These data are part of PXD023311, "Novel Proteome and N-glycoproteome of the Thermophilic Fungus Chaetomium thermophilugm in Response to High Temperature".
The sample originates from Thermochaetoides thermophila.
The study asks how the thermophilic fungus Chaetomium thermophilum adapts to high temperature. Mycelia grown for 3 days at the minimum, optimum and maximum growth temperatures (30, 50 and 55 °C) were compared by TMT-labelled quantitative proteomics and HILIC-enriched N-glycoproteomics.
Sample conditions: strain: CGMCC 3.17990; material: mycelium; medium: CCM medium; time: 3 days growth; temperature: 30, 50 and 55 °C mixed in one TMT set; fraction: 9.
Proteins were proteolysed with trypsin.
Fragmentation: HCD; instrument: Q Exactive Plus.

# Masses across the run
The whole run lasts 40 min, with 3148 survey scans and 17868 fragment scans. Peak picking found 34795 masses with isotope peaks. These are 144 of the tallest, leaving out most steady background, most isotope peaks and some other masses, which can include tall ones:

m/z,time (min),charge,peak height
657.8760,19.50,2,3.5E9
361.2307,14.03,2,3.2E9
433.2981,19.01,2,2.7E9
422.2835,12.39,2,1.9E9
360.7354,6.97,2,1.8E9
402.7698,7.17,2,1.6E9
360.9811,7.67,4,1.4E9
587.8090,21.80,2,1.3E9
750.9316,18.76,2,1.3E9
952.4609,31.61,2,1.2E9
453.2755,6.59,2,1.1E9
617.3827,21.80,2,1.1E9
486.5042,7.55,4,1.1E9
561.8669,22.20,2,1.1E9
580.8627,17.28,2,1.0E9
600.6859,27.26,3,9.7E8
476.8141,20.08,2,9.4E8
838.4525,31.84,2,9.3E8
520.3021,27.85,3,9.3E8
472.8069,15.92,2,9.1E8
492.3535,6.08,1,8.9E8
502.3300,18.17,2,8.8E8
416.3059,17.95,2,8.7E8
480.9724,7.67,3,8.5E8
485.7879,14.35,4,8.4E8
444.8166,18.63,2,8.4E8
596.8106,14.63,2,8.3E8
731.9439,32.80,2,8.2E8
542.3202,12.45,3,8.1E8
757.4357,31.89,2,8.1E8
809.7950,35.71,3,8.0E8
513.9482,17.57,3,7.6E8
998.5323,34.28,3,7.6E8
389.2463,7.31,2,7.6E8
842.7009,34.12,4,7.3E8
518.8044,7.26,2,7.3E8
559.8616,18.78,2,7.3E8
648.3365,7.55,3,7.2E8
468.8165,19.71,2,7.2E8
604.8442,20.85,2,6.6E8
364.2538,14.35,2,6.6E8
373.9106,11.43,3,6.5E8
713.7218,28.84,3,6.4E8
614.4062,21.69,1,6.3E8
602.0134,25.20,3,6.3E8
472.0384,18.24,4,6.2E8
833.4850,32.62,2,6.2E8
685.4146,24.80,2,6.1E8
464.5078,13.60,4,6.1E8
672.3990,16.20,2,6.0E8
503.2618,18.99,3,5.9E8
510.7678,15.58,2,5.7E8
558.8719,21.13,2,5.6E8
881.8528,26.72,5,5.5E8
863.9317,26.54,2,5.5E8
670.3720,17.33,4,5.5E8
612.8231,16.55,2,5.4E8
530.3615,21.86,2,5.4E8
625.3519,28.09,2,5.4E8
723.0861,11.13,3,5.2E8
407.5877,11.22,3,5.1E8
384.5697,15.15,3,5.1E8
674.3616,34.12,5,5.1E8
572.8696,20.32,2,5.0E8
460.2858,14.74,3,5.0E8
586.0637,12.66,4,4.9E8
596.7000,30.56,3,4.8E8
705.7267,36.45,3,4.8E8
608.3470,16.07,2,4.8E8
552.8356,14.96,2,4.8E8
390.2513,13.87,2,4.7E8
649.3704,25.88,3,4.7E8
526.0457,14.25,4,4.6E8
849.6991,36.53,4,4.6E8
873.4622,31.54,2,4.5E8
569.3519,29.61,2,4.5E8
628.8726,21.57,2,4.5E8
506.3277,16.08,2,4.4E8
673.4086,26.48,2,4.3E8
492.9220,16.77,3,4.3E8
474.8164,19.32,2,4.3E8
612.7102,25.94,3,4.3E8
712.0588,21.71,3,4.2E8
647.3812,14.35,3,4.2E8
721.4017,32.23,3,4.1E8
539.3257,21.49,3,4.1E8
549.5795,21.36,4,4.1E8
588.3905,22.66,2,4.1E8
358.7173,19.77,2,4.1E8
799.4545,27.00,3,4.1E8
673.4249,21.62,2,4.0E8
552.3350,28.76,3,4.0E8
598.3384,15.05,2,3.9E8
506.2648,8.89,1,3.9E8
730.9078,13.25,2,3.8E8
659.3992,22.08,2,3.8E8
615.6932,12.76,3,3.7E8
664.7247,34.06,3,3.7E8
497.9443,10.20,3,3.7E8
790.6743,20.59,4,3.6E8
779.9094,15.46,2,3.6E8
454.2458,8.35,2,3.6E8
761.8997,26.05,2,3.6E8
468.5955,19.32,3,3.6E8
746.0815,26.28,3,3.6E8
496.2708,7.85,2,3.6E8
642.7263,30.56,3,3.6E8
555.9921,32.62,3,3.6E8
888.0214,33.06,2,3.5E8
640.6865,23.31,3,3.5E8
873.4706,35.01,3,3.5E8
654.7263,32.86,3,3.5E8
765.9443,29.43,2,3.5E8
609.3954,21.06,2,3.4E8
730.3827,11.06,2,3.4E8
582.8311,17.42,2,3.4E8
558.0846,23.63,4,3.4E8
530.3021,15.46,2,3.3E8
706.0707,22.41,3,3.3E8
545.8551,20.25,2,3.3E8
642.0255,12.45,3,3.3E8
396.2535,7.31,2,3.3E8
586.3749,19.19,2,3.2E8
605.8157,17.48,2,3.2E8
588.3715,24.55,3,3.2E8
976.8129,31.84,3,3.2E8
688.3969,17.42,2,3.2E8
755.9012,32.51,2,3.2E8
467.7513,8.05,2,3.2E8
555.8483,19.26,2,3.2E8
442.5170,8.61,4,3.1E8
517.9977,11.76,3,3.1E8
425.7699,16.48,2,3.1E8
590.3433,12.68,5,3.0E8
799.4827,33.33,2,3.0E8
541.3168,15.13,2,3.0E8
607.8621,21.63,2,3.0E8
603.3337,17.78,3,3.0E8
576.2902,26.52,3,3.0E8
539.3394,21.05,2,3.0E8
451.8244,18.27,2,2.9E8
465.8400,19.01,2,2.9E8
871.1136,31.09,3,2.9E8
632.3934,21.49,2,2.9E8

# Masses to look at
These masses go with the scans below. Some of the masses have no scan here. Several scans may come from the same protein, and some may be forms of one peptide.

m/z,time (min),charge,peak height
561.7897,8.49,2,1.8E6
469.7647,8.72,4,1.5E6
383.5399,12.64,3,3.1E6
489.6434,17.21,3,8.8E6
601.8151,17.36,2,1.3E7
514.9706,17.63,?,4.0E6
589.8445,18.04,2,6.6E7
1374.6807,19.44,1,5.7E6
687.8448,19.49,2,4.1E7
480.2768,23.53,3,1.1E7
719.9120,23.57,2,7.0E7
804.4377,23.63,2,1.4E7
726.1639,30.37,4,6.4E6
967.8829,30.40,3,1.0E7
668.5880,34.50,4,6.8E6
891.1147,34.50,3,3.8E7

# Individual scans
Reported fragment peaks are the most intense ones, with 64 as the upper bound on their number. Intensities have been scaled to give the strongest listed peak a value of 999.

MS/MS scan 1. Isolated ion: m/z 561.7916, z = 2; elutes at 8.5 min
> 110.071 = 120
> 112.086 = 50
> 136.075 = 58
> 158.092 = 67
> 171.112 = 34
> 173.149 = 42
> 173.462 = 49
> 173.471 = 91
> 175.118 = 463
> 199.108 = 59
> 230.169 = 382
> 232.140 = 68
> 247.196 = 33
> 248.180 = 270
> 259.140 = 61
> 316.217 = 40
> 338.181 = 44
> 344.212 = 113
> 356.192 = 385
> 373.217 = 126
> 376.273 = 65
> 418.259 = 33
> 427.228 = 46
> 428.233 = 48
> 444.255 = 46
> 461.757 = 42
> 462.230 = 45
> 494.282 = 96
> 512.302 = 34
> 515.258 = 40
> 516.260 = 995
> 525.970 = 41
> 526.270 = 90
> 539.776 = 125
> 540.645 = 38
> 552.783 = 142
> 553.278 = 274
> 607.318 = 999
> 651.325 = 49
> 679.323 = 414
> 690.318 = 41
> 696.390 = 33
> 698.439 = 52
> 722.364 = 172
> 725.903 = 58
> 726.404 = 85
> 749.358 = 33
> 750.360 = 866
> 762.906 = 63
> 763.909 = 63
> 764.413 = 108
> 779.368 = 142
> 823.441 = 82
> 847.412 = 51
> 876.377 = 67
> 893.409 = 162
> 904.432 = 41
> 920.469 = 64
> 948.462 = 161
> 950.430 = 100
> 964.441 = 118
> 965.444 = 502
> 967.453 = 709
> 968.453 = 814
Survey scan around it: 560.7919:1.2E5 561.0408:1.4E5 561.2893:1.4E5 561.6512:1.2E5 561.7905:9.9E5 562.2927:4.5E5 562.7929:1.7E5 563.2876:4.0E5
Assignment: [TMT6plex]-NGDYAPTR - 99%
Protein: 26S proteasome regulatory subunit-like protein (CTHT_0003230, G0RZK0, Chaetomium thermophilum)
Peak identities: 175.12 is y1, 373.22 is y3, 444.26 is y4, 607.32 is y5, 779.37 is y7, 344.21 is b1, 516.26 is b3, 679.32 is b4, 750.36 is b5, 847.41 is b6, 948.46 is b7, 158.09 is y1-NH3, 259.14 is y2-NH3, 356.19 is y3-NH3, 427.23 is y4-NH3, 316.22 is a1, 651.33 is a4, 722.36 is a5, 920.47 is a7, 552.78 is p-H2O^2+, 553.28 is p-NH3^2+, 171.11 is int. PT-CO, 199.11 is int. PT, 112.09 is immonium R-NH3, 136.08 is immonium Y, 230.17 is intact tag

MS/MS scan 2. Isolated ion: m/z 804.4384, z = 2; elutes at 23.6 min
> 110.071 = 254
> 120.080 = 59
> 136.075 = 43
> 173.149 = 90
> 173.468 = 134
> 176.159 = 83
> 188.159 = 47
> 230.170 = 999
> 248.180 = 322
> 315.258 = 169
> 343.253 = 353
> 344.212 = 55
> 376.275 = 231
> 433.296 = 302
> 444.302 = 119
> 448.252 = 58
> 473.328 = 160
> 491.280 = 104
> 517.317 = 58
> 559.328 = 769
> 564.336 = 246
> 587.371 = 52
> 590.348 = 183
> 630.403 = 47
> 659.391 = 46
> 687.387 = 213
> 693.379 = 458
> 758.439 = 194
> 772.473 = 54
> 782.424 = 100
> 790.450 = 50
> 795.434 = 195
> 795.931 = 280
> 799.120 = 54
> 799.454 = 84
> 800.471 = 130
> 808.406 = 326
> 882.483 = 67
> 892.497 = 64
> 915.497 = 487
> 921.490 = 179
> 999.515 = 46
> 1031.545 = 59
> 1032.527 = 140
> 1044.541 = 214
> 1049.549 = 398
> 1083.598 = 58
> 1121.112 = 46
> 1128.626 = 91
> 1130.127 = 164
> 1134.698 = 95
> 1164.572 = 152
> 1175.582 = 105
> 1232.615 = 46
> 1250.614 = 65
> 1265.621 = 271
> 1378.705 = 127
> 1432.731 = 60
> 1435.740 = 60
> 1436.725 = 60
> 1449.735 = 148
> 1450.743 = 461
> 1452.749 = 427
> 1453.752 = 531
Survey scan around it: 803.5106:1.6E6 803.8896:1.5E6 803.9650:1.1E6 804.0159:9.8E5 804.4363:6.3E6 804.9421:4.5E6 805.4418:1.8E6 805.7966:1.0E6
Assignment: [TMT6plex]-LTDQLDEMGK[TMT6plex] - 99%
Protein: Nucleoporin NSP1 (NSP1, G0SBQ3, Chaetomium thermophilum)
Peak identities: 376.28 is y1, 433.30 is y2, 564.34 is y3, 693.38 is y4, 808.41 is y5, 921.49 is y6, 1049.55 is y7, 1164.57 is y8, 1265.62 is y9, 343.25 is b1, 444.30 is b2, 559.33 is b3, 687.39 is b4, 800.47 is b5, 915.50 is b6, 1044.54 is b7, 1175.58 is b8, 1031.55 is y7-H2O, 1032.53 is y7-NH3, 315.26 is a1, 659.39 is a4, 772.47 is a5, 795.43 is p-H2O^2+, 795.93 is p-NH3^2+, 230.17 is intact tag

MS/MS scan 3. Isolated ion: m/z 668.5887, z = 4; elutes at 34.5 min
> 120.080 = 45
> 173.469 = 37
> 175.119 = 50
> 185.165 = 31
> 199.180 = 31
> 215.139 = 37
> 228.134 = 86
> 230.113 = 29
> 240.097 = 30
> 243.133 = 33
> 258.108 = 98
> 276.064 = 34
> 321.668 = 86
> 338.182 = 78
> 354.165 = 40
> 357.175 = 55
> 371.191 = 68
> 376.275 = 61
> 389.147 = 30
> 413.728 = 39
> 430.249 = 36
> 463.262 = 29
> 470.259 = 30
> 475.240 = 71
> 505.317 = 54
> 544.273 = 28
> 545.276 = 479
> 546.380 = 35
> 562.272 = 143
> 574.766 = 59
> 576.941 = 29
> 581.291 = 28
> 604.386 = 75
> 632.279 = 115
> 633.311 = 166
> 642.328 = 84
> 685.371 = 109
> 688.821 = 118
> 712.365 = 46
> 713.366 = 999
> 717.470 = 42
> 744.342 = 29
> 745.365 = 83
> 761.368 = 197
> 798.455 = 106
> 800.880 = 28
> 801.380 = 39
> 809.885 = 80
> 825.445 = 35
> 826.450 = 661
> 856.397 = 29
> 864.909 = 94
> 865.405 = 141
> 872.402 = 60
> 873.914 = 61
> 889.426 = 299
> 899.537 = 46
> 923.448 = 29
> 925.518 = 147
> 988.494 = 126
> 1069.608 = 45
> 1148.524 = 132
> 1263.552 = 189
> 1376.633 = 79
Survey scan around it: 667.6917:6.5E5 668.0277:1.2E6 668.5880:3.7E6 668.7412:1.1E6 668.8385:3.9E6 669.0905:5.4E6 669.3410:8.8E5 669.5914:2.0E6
Assignment: [TMT6plex]-AEDPALVQELLDC[Carbamidomethyl]VQQASHYR - 99%
Protein: H/ACA ribonucleoprotein complex subunit 2 (CTHT_0066810, G0SGM0, Chaetomium thermophilum)
Peak identities: 175.12 is y1, 338.18 is y2, 475.24 is y3, 562.27 is y4, 633.31 is y5, 761.37 is y6, 889.43 is y7, 988.49 is y8, 1148.52 is y9, 574.77 is y9^2+, 1263.55 is y10, 632.28 is y10^2+, 1376.63 is y11, 688.82 is y11^2+, 745.37 is y12^2+, 809.89 is y13^2+, 873.91 is y14^2+, 923.45 is y15^2+, 430.25 is b2, 545.28 is b3, 642.33 is b4, 713.37 is b5, 826.45 is b6, 925.52 is b7, 744.34 is y6-NH3, 872.40 is y7-NH3, 800.88 is y13-H2O^2+, 864.91 is y14-H2O^2+, 865.41 is y14-NH3^2+, 685.37 is a5, 798.46 is a6, 215.14 is int. EL-CO, 228.13 is int. VQ, 230.11 is int. QE-CO, 240.10 is int. QE-H2O, 243.13 is int. EL, 258.11 is int. QE, 276.06 is int. DC[Carbamidomethyl], 357.18 is int. VQE, 371.19 is int. QEL, 389.15 is int. LDC[Carbamidomethyl], 470.26 is int. LVQE, 801.38 is y13-H2O^2+ M+1

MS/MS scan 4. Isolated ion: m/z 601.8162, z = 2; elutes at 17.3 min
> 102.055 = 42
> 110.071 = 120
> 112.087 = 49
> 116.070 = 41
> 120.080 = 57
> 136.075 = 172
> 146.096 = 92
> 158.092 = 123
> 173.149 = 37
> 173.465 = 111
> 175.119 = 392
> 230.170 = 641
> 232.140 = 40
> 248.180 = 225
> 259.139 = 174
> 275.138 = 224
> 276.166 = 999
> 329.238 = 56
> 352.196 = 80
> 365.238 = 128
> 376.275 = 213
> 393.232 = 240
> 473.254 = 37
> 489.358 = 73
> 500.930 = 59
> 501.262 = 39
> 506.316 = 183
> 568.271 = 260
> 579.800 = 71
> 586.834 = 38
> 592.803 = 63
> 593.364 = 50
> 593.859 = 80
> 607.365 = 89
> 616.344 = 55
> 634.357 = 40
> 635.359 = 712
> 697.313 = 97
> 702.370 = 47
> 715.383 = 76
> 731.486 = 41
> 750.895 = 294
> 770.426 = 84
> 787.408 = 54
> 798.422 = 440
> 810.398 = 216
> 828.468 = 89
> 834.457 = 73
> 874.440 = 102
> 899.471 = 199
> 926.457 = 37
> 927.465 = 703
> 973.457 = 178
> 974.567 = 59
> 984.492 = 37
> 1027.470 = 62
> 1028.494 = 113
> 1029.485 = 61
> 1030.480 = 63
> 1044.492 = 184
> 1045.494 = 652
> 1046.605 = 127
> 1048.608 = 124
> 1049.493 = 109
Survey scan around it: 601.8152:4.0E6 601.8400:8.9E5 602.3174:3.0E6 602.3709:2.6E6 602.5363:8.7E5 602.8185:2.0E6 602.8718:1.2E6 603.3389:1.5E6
Assignment: [TMT6plex]-YLEYETR - 99%
Protein: Pre-mRNA-processing factor 39 (CTHT_0054140, G0SBM8, Chaetomium thermophilum)
Peak identities: 175.12 is y1, 276.17 is y2, 568.27 is y4, 697.31 is y5, 810.40 is y6, 393.23 is b1, 506.32 is b2, 635.36 is b3, 798.42 is b4, 927.47 is b5, 158.09 is y1-NH3, 259.14 is y2-NH3, 365.24 is a1, 607.37 is a3, 770.43 is a4, 899.47 is a5, 102.06 is immonium E, 112.09 is immonium R-NH3, 136.08 is immonium Y, 230.17 is intact tag

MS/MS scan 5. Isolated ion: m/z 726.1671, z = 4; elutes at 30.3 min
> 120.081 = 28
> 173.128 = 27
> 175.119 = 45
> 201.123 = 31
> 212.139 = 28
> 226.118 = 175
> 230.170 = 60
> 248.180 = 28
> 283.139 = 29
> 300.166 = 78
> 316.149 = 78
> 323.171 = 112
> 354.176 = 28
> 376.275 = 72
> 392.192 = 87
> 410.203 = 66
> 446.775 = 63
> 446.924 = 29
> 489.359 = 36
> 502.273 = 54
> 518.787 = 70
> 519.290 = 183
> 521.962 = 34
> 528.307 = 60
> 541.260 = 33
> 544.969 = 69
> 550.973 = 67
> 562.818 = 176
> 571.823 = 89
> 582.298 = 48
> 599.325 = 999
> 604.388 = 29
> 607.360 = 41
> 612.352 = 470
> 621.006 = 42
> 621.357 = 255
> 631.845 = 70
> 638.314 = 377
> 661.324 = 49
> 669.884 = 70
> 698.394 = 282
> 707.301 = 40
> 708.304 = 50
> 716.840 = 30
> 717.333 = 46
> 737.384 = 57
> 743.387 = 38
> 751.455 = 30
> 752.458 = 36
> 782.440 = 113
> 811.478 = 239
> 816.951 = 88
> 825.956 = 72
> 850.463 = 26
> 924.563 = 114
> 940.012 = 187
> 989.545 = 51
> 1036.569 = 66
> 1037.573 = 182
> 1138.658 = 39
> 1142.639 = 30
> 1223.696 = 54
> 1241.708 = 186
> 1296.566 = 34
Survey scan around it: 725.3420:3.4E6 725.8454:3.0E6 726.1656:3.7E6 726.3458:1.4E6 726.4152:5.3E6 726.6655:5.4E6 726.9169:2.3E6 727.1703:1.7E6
Assignment: [TMT6plex]-LLPTHTYSVPPQSIDVLLVPGGAAAR - 99%
Protein: Putative thij/pfpi family protein (CTHT_0002180, G0RZ96, Chaetomium thermophilum)
Peak identities: 175.12 is y1, 502.27 is y6, 599.33 is y7, 300.17 is y7^2+, 698.39 is y8, 811.48 is y9, 924.56 is y10, 1138.66 is y12, 446.78 is b6^2+, 528.31 is b7^2+, 1142.64 is b8, 571.82 is b8^2+, 1241.71 is b9, 621.36 is b9^2+, 669.88 is b10^2+, 782.44 is b12^2+, 825.96 is b13^2+, 940.01 is b15^2+, 989.55 is b16^2+, 582.30 is y7-NH3, 562.82 is b8-H2O^2+, 1223.70 is b9-H2O, 612.35 is b9-H2O^2+, 816.95 is b13-H2O^2+, 1037.57 is b17-NH3^2+, 173.13 is int. SI-CO, 201.12 is int. SI, 226.12 is int. PQ, 283.14 is int. PGGA, 316.15 is int. SID, 323.17 is int. PPQ, 354.18 is int. PGGAA, 410.20 is int. PPQS, 541.26 is int. PQSID, 638.31 is int. PPQSID, 230.17 is intact tag

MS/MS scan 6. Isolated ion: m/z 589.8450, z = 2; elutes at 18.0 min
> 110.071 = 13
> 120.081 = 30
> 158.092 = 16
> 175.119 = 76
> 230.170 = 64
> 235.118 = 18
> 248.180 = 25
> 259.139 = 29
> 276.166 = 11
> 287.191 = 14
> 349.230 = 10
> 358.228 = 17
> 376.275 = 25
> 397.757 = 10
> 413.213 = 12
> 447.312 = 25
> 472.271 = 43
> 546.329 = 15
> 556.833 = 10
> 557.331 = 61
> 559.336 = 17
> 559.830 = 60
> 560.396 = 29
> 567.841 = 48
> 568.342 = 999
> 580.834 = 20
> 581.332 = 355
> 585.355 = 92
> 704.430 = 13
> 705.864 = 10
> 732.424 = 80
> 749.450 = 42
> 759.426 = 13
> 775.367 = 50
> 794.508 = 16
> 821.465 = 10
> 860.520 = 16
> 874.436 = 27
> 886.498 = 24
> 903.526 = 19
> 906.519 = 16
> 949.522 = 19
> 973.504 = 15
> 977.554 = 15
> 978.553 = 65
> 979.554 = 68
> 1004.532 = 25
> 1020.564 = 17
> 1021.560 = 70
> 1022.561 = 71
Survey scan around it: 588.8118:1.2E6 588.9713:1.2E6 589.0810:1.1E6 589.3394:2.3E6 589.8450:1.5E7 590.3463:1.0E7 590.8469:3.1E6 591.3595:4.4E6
Assignment: [TMT6plex]-GANETTK[TMT6plex] - 55%
Protein: H/ACA ribonucleoprotein complex subunit 2 (CTHT_0066810, G0SGM0, Chaetomium thermophilum), if the peptide is right
Peak identities: 376.28 is y1, 287.19 is b1, 358.23 is b2, 472.27 is b3, 580.83 is p-H2O^2+, 581.33 is p-NH3^2+, 230.17 is intact tag

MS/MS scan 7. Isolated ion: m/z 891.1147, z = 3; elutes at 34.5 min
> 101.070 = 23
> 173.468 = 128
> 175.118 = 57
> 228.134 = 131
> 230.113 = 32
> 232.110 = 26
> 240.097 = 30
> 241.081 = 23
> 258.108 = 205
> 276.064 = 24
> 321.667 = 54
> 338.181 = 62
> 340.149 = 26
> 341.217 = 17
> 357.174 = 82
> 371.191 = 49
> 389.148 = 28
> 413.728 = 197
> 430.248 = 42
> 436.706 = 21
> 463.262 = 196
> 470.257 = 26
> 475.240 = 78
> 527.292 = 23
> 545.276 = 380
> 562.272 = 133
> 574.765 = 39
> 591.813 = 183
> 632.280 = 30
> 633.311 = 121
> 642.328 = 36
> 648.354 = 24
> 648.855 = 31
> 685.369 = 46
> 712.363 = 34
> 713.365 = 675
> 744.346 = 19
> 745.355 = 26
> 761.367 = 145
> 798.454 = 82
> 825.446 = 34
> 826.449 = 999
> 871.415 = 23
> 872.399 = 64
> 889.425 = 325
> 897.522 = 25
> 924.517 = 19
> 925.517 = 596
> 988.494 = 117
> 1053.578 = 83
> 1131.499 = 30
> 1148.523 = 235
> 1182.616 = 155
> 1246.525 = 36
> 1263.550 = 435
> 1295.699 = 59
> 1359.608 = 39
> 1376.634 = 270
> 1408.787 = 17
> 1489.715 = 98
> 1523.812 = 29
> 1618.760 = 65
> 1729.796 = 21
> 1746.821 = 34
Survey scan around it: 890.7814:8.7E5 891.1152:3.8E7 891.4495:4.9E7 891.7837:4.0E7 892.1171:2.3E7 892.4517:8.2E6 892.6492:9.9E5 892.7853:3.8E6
Same neutral mass as scan 3, in a different charge state and at about the same time. Shared peaks include scan 3's y6, y7, y8, y9, y9^2+, y10, y10^2+ and y11.
Assignment: [TMT6plex]-AEDPALVQELLDC[Carbamidomethyl]VQQASHYR - 99%
Protein: H/ACA ribonucleoprotein complex subunit 2 (CTHT_0066810, G0SGM0, Chaetomium thermophilum)
Peak identities: 175.12 is y1, 338.18 is y2, 475.24 is y3, 562.27 is y4, 633.31 is y5, 761.37 is y6, 889.43 is y7, 988.49 is y8, 1148.52 is y9, 574.77 is y9^2+, 1263.55 is y10, 632.28 is y10^2+, 1376.63 is y11, 1489.72 is y12, 1618.76 is y13, 1746.82 is y14, 430.25 is b2, 545.28 is b3, 642.33 is b4, 713.37 is b5, 826.45 is b6, 925.52 is b7, 1053.58 is b8, 1182.62 is b9, 1295.70 is b10, 1408.79 is b11, 1523.81 is b12, 744.35 is y6-NH3, 871.42 is y7-H2O, 872.40 is y7-NH3, 436.71 is y7-NH3^2+, 1131.50 is y9-NH3, 1246.53 is y10-NH3, 1359.61 is y11-NH3, 1729.80 is y14-NH3, 685.37 is a5, 798.45 is a6, 897.52 is a7, 228.13 is int. VQ, 230.11 is int. QE-CO, 240.10 is int. QE-H2O, 258.11 is int. QE, 276.06 is int. DC[Carbamidomethyl], 341.22 is int. LVQ, 357.17 is int. VQE, 371.19 is int. QEL, 389.15 is int. LDC[Carbamidomethyl], 470.26 is int. LVQE, 101.07 is immonium Q

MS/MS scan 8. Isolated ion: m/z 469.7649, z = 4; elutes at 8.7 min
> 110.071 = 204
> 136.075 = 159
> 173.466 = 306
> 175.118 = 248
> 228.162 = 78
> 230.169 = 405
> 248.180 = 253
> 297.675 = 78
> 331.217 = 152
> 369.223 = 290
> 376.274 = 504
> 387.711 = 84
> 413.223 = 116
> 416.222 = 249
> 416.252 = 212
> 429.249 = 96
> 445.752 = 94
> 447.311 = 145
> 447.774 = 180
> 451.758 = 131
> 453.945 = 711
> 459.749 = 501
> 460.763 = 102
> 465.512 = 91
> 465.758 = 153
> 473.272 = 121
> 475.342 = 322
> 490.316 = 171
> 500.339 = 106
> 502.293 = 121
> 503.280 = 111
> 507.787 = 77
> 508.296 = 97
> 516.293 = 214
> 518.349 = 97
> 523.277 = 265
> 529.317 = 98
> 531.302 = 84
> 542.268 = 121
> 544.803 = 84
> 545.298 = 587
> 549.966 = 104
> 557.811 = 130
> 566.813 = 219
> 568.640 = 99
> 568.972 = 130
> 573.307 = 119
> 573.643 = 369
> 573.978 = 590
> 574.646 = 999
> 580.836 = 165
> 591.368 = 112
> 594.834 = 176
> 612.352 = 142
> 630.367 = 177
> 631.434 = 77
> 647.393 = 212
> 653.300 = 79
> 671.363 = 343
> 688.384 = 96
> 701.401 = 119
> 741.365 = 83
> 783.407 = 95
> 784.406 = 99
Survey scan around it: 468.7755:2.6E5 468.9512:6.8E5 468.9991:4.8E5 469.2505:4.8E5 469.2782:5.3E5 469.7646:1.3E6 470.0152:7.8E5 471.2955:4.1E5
Assignment: [TMT6plex]-EK[TMT6plex]DNSGVYRPPR - 98%
Protein: U3 small nucleolar ribonucleoprotein protein lcp5-like protein (CTHT_0037520, G0S7Z2, Chaetomium thermophilum)
Peak identities: 175.12 is y1, 369.22 is y3, 688.38 is y5, 523.28 is y9^2+, 416.25 is b3^2+, 473.27 is b4^2+, 545.30 is b6^2+, 594.83 is b7^2+, 503.28 is b9^3+, 508.30 is y4-NH3, 671.36 is y5-NH3, 507.79 is b5-H2O^2+, 331.22 is a1, 465.51 is p-NH3^4+, 516.29 is int. VYRP, 136.08 is immonium Y, 230.17 is intact tag, 465.76 is p-NH3^4+ M+1

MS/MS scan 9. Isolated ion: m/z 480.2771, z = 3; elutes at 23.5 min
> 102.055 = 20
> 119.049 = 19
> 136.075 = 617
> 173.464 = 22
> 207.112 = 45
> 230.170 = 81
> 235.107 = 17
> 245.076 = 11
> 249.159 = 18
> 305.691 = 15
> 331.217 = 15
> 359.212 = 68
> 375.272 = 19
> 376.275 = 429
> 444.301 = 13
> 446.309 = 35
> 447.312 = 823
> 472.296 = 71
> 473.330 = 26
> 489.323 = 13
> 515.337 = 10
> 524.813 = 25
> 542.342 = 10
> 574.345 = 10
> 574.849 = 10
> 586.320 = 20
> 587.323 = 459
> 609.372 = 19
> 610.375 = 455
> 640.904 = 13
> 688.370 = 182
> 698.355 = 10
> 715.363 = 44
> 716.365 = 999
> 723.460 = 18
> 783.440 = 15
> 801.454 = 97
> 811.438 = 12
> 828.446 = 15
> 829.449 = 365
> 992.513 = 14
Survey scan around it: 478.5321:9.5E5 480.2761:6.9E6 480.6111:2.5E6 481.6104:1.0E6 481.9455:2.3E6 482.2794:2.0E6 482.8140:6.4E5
Assignment: [TMT6plex]-ELDELYAK[TMT6plex] - 99%
Protein: Nucleoporin NSP1 (NSP1, G0SBQ3, Chaetomium thermophilum)
Peak identities: 376.28 is y1, 447.31 is y2, 610.38 is y3, 305.69 is y3^2+, 723.46 is y4, 359.21 is b1, 472.30 is b2, 587.32 is b3, 716.37 is b4, 829.45 is b5, 992.51 is b6, 698.36 is b4-H2O, 811.44 is b5-H2O, 331.22 is a1, 444.30 is a2, 688.37 is a4, 801.45 is a5, 207.11 is int. YA-CO, 235.11 is int. YA, 245.08 is int. DE, 102.06 is immonium E, 136.08 is immonium Y, 230.17 is intact tag

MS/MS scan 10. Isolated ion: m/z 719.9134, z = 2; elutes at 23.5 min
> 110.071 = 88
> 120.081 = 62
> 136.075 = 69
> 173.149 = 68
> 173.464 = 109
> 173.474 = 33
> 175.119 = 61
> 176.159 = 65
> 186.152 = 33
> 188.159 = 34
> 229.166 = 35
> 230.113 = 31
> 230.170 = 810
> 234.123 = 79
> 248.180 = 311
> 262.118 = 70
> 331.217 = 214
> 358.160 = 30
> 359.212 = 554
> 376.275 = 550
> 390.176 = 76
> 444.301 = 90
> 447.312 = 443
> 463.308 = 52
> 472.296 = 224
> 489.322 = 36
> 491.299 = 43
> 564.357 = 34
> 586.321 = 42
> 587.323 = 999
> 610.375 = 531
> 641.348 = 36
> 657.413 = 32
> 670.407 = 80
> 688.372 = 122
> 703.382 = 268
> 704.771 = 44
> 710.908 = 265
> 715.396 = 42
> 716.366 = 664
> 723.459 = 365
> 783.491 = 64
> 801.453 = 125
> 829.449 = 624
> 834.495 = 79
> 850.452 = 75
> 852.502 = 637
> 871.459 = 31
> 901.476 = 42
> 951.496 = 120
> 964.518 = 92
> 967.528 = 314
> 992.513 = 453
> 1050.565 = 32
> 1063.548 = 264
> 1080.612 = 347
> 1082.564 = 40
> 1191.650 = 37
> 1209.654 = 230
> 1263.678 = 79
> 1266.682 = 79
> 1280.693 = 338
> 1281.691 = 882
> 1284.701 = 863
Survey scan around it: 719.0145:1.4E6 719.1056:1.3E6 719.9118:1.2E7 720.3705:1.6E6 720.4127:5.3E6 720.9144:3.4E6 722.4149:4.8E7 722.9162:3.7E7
Same neutral mass as scan 9, in a different charge state and at about the same time. Shared peaks include that scan's b3, b4, b5, b6, y1, y2, y3 and y4.
Assignment: [TMT6plex]-ELDELYAK[TMT6plex] - 99%
Protein: Nucleoporin NSP1 (NSP1, G0SBQ3, Chaetomium thermophilum)
Peak identities: 376.28 is y1, 447.31 is y2, 610.38 is y3, 723.46 is y4, 852.50 is y5, 967.53 is y6, 1080.61 is y7, 359.21 is b1, 472.30 is b2, 587.32 is b3, 716.37 is b4, 829.45 is b5, 992.51 is b6, 1063.55 is b7, 834.50 is y5-H2O, 331.22 is a1, 444.30 is a2, 688.37 is a4, 801.45 is a5, 964.52 is a6, 710.91 is p-H2O^2+, 358.16 is int. LDE, 136.08 is immonium Y, 230.17 is intact tag

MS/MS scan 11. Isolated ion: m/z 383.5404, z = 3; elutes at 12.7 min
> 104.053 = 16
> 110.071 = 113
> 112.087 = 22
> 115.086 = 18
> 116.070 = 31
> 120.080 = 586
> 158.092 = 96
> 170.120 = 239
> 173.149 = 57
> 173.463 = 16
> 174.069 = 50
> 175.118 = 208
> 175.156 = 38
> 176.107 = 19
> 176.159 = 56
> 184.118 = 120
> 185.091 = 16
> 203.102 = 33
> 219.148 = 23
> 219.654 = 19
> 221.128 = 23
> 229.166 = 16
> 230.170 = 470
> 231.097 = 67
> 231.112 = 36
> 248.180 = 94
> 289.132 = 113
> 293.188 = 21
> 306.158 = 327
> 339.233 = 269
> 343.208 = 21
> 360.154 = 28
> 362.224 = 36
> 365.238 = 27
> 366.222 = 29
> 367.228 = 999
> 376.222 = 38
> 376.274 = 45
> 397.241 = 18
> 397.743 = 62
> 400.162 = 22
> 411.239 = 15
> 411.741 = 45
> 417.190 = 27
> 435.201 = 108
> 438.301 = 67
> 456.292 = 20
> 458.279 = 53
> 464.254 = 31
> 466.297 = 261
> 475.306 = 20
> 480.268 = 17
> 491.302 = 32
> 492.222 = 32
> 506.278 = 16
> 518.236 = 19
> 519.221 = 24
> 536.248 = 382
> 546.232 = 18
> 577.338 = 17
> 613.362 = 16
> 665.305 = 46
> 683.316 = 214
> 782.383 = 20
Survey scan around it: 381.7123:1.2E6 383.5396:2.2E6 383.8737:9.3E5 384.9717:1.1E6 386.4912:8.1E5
Assignment: [TMT6plex]-HVFTEMR - 99%
Protein: Pre-mRNA-processing factor 39 (CTHT_0054140, G0SBM8, Chaetomium thermophilum)
Peak identities: 175.12 is y1, 306.16 is y2, 435.20 is y3, 536.25 is y4, 683.32 is y5, 782.38 is y6, 367.23 is b1, 184.12 is b1^2+, 466.30 is b2, 613.36 is b3, 158.09 is y1-NH3, 289.13 is y2-NH3, 417.19 is y3-H2O, 518.24 is y4-H2O, 519.22 is y4-NH3, 665.31 is y5-H2O, 339.23 is a1, 438.30 is a2, 203.10 is int. TE-CO, 231.10 is int. TE, 104.05 is immonium M, 110.07 is immonium H, 112.09 is immonium R-NH3, 120.08 is immonium F, 230.17 is intact tag

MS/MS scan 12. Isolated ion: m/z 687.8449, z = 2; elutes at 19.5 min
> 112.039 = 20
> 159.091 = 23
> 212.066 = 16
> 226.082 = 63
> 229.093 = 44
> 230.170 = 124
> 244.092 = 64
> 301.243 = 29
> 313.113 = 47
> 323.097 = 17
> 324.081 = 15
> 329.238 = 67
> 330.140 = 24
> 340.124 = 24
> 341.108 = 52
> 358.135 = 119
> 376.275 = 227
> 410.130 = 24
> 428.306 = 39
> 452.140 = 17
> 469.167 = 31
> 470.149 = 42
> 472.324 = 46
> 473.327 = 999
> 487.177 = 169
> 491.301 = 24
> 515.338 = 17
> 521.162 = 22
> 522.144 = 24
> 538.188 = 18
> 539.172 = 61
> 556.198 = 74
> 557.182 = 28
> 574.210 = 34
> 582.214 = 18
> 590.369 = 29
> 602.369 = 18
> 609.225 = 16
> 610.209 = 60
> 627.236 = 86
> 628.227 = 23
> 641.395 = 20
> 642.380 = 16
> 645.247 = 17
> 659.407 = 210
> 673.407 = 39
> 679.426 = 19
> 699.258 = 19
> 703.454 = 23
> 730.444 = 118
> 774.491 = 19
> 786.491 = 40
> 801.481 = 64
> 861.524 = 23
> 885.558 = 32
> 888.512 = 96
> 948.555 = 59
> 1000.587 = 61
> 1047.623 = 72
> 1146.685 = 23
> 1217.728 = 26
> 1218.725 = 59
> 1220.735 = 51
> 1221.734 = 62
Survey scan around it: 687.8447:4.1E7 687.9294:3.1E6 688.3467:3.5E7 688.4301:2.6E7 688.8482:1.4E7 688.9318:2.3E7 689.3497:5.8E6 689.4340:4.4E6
Assignment: [Acetyl]-SNNESAAWPK[TMT6plex] - 99%
Protein: H/ACA ribonucleoprotein complex subunit 2 (CTHT_0066810, G0SGM0, Chaetomium thermophilum)
Peak identities: 376.28 is y1, 473.33 is y2, 659.41 is y3, 730.44 is y4, 801.48 is y5, 888.51 is y6, 244.09 is b2, 358.14 is b3, 487.18 is b4, 574.21 is b5, 645.25 is b6, 641.40 is y3-H2O, 642.38 is y3-NH3, 226.08 is b2-H2O, 340.12 is b3-H2O, 341.11 is b3-NH3, 469.17 is b4-H2O, 470.15 is b4-NH3, 556.20 is b5-H2O, 557.18 is b5-NH3, 627.24 is b6-H2O, 699.26 is b7-NH3, 330.14 is a3, 229.09 is int. NN, 159.09 is immonium W, 230.17 is intact tag
Looks chimeric with: [TMT6plex]-VVSSAIVDK[TMT6plex]/2 at m/z 688.43, with 428.31 is b2, 491.30 is y2, 515.34 is b3, 590.37 is y3, 602.37 is b4, 673.41 is b5, 703.45 is y4, 774.49 is y5, 786.49 is b6, 861.52 is y6, 885.56 is b7, 948.56 is y7, 1000.59 is b8, 1047.62 is y8

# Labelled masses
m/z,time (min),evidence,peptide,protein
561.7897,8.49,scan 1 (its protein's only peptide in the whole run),[TMT6plex]-NGDYAPTR,26S proteasome regulatory subunit-like protein (G0RZK0) (rests on one peptide)
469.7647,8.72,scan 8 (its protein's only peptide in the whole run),[TMT6plex]-EK[TMT6plex]DNSGVYRPPR,U3 small nucleolar ribonucleoprotein protein lcp5-like protein (G0S7Z2) (rests on one peptide)
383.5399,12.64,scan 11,[TMT6plex]-HVFTEMR,Pre-mRNA-processing factor 39 (G0SBM8)
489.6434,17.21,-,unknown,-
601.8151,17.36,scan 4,[TMT6plex]-YLEYETR,Pre-mRNA-processing factor 39 (G0SBM8)
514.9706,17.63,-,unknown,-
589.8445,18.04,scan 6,[TMT6plex]-GANETTK[TMT6plex] (uncertain),"H/ACA ribonucleoprotein complex subunit 2 (G0SGM0), if the peptide is right"
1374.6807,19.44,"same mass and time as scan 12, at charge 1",[Acetyl]-SNNESAAWPK[TMT6plex],H/ACA ribonucleoprotein complex subunit 2 (G0SGM0)
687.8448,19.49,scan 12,[Acetyl]-SNNESAAWPK[TMT6plex],H/ACA ribonucleoprotein complex subunit 2 (G0SGM0)
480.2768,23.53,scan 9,[TMT6plex]-ELDELYAK[TMT6plex],NSP1
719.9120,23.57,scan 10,[TMT6plex]-ELDELYAK[TMT6plex],NSP1
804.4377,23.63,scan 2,[TMT6plex]-LTDQLDEMGK[TMT6plex],NSP1
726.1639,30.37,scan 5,[TMT6plex]-LLPTHTYSVPPQSIDVLLVPGGAAAR,Putative thij/pfpi family protein (G0RZ96)
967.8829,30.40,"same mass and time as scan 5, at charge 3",[TMT6plex]-LLPTHTYSVPPQSIDVLLVPGGAAAR,Putative thij/pfpi family protein (G0RZ96)
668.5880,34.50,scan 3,[TMT6plex]-AEDPALVQELLDC[Carbamidomethyl]VQQASHYR,H/ACA ribonucleoprotein complex subunit 2 (G0SGM0)
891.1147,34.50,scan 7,[TMT6plex]-AEDPALVQELLDC[Carbamidomethyl]VQQASHYR,H/ACA ribonucleoprotein complex subunit 2 (G0SGM0)

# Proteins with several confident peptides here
- Scans 2, 9 and 10: 2 peptides of Nucleoporin NSP1 (NSP1, G0SBQ3, Chaetomium thermophilum). These scans cover residues 547-554 and 581-590 of its 678 residues.
- Scans 3, 7 and 12: 2 peptides of H/ACA ribonucleoprotein complex subunit 2 (CTHT_0066810, G0SGM0, Chaetomium thermophilum). These scans cover residues 2-32 of its 127 residues. Scan 6 may belong here too.
- Scans 4 and 11: 2 peptides of Pre-mRNA-processing factor 39 (CTHT_0054140, G0SBM8, Chaetomium thermophilum). These scans cover residues 152-158 and 483-489 of its 586 residues.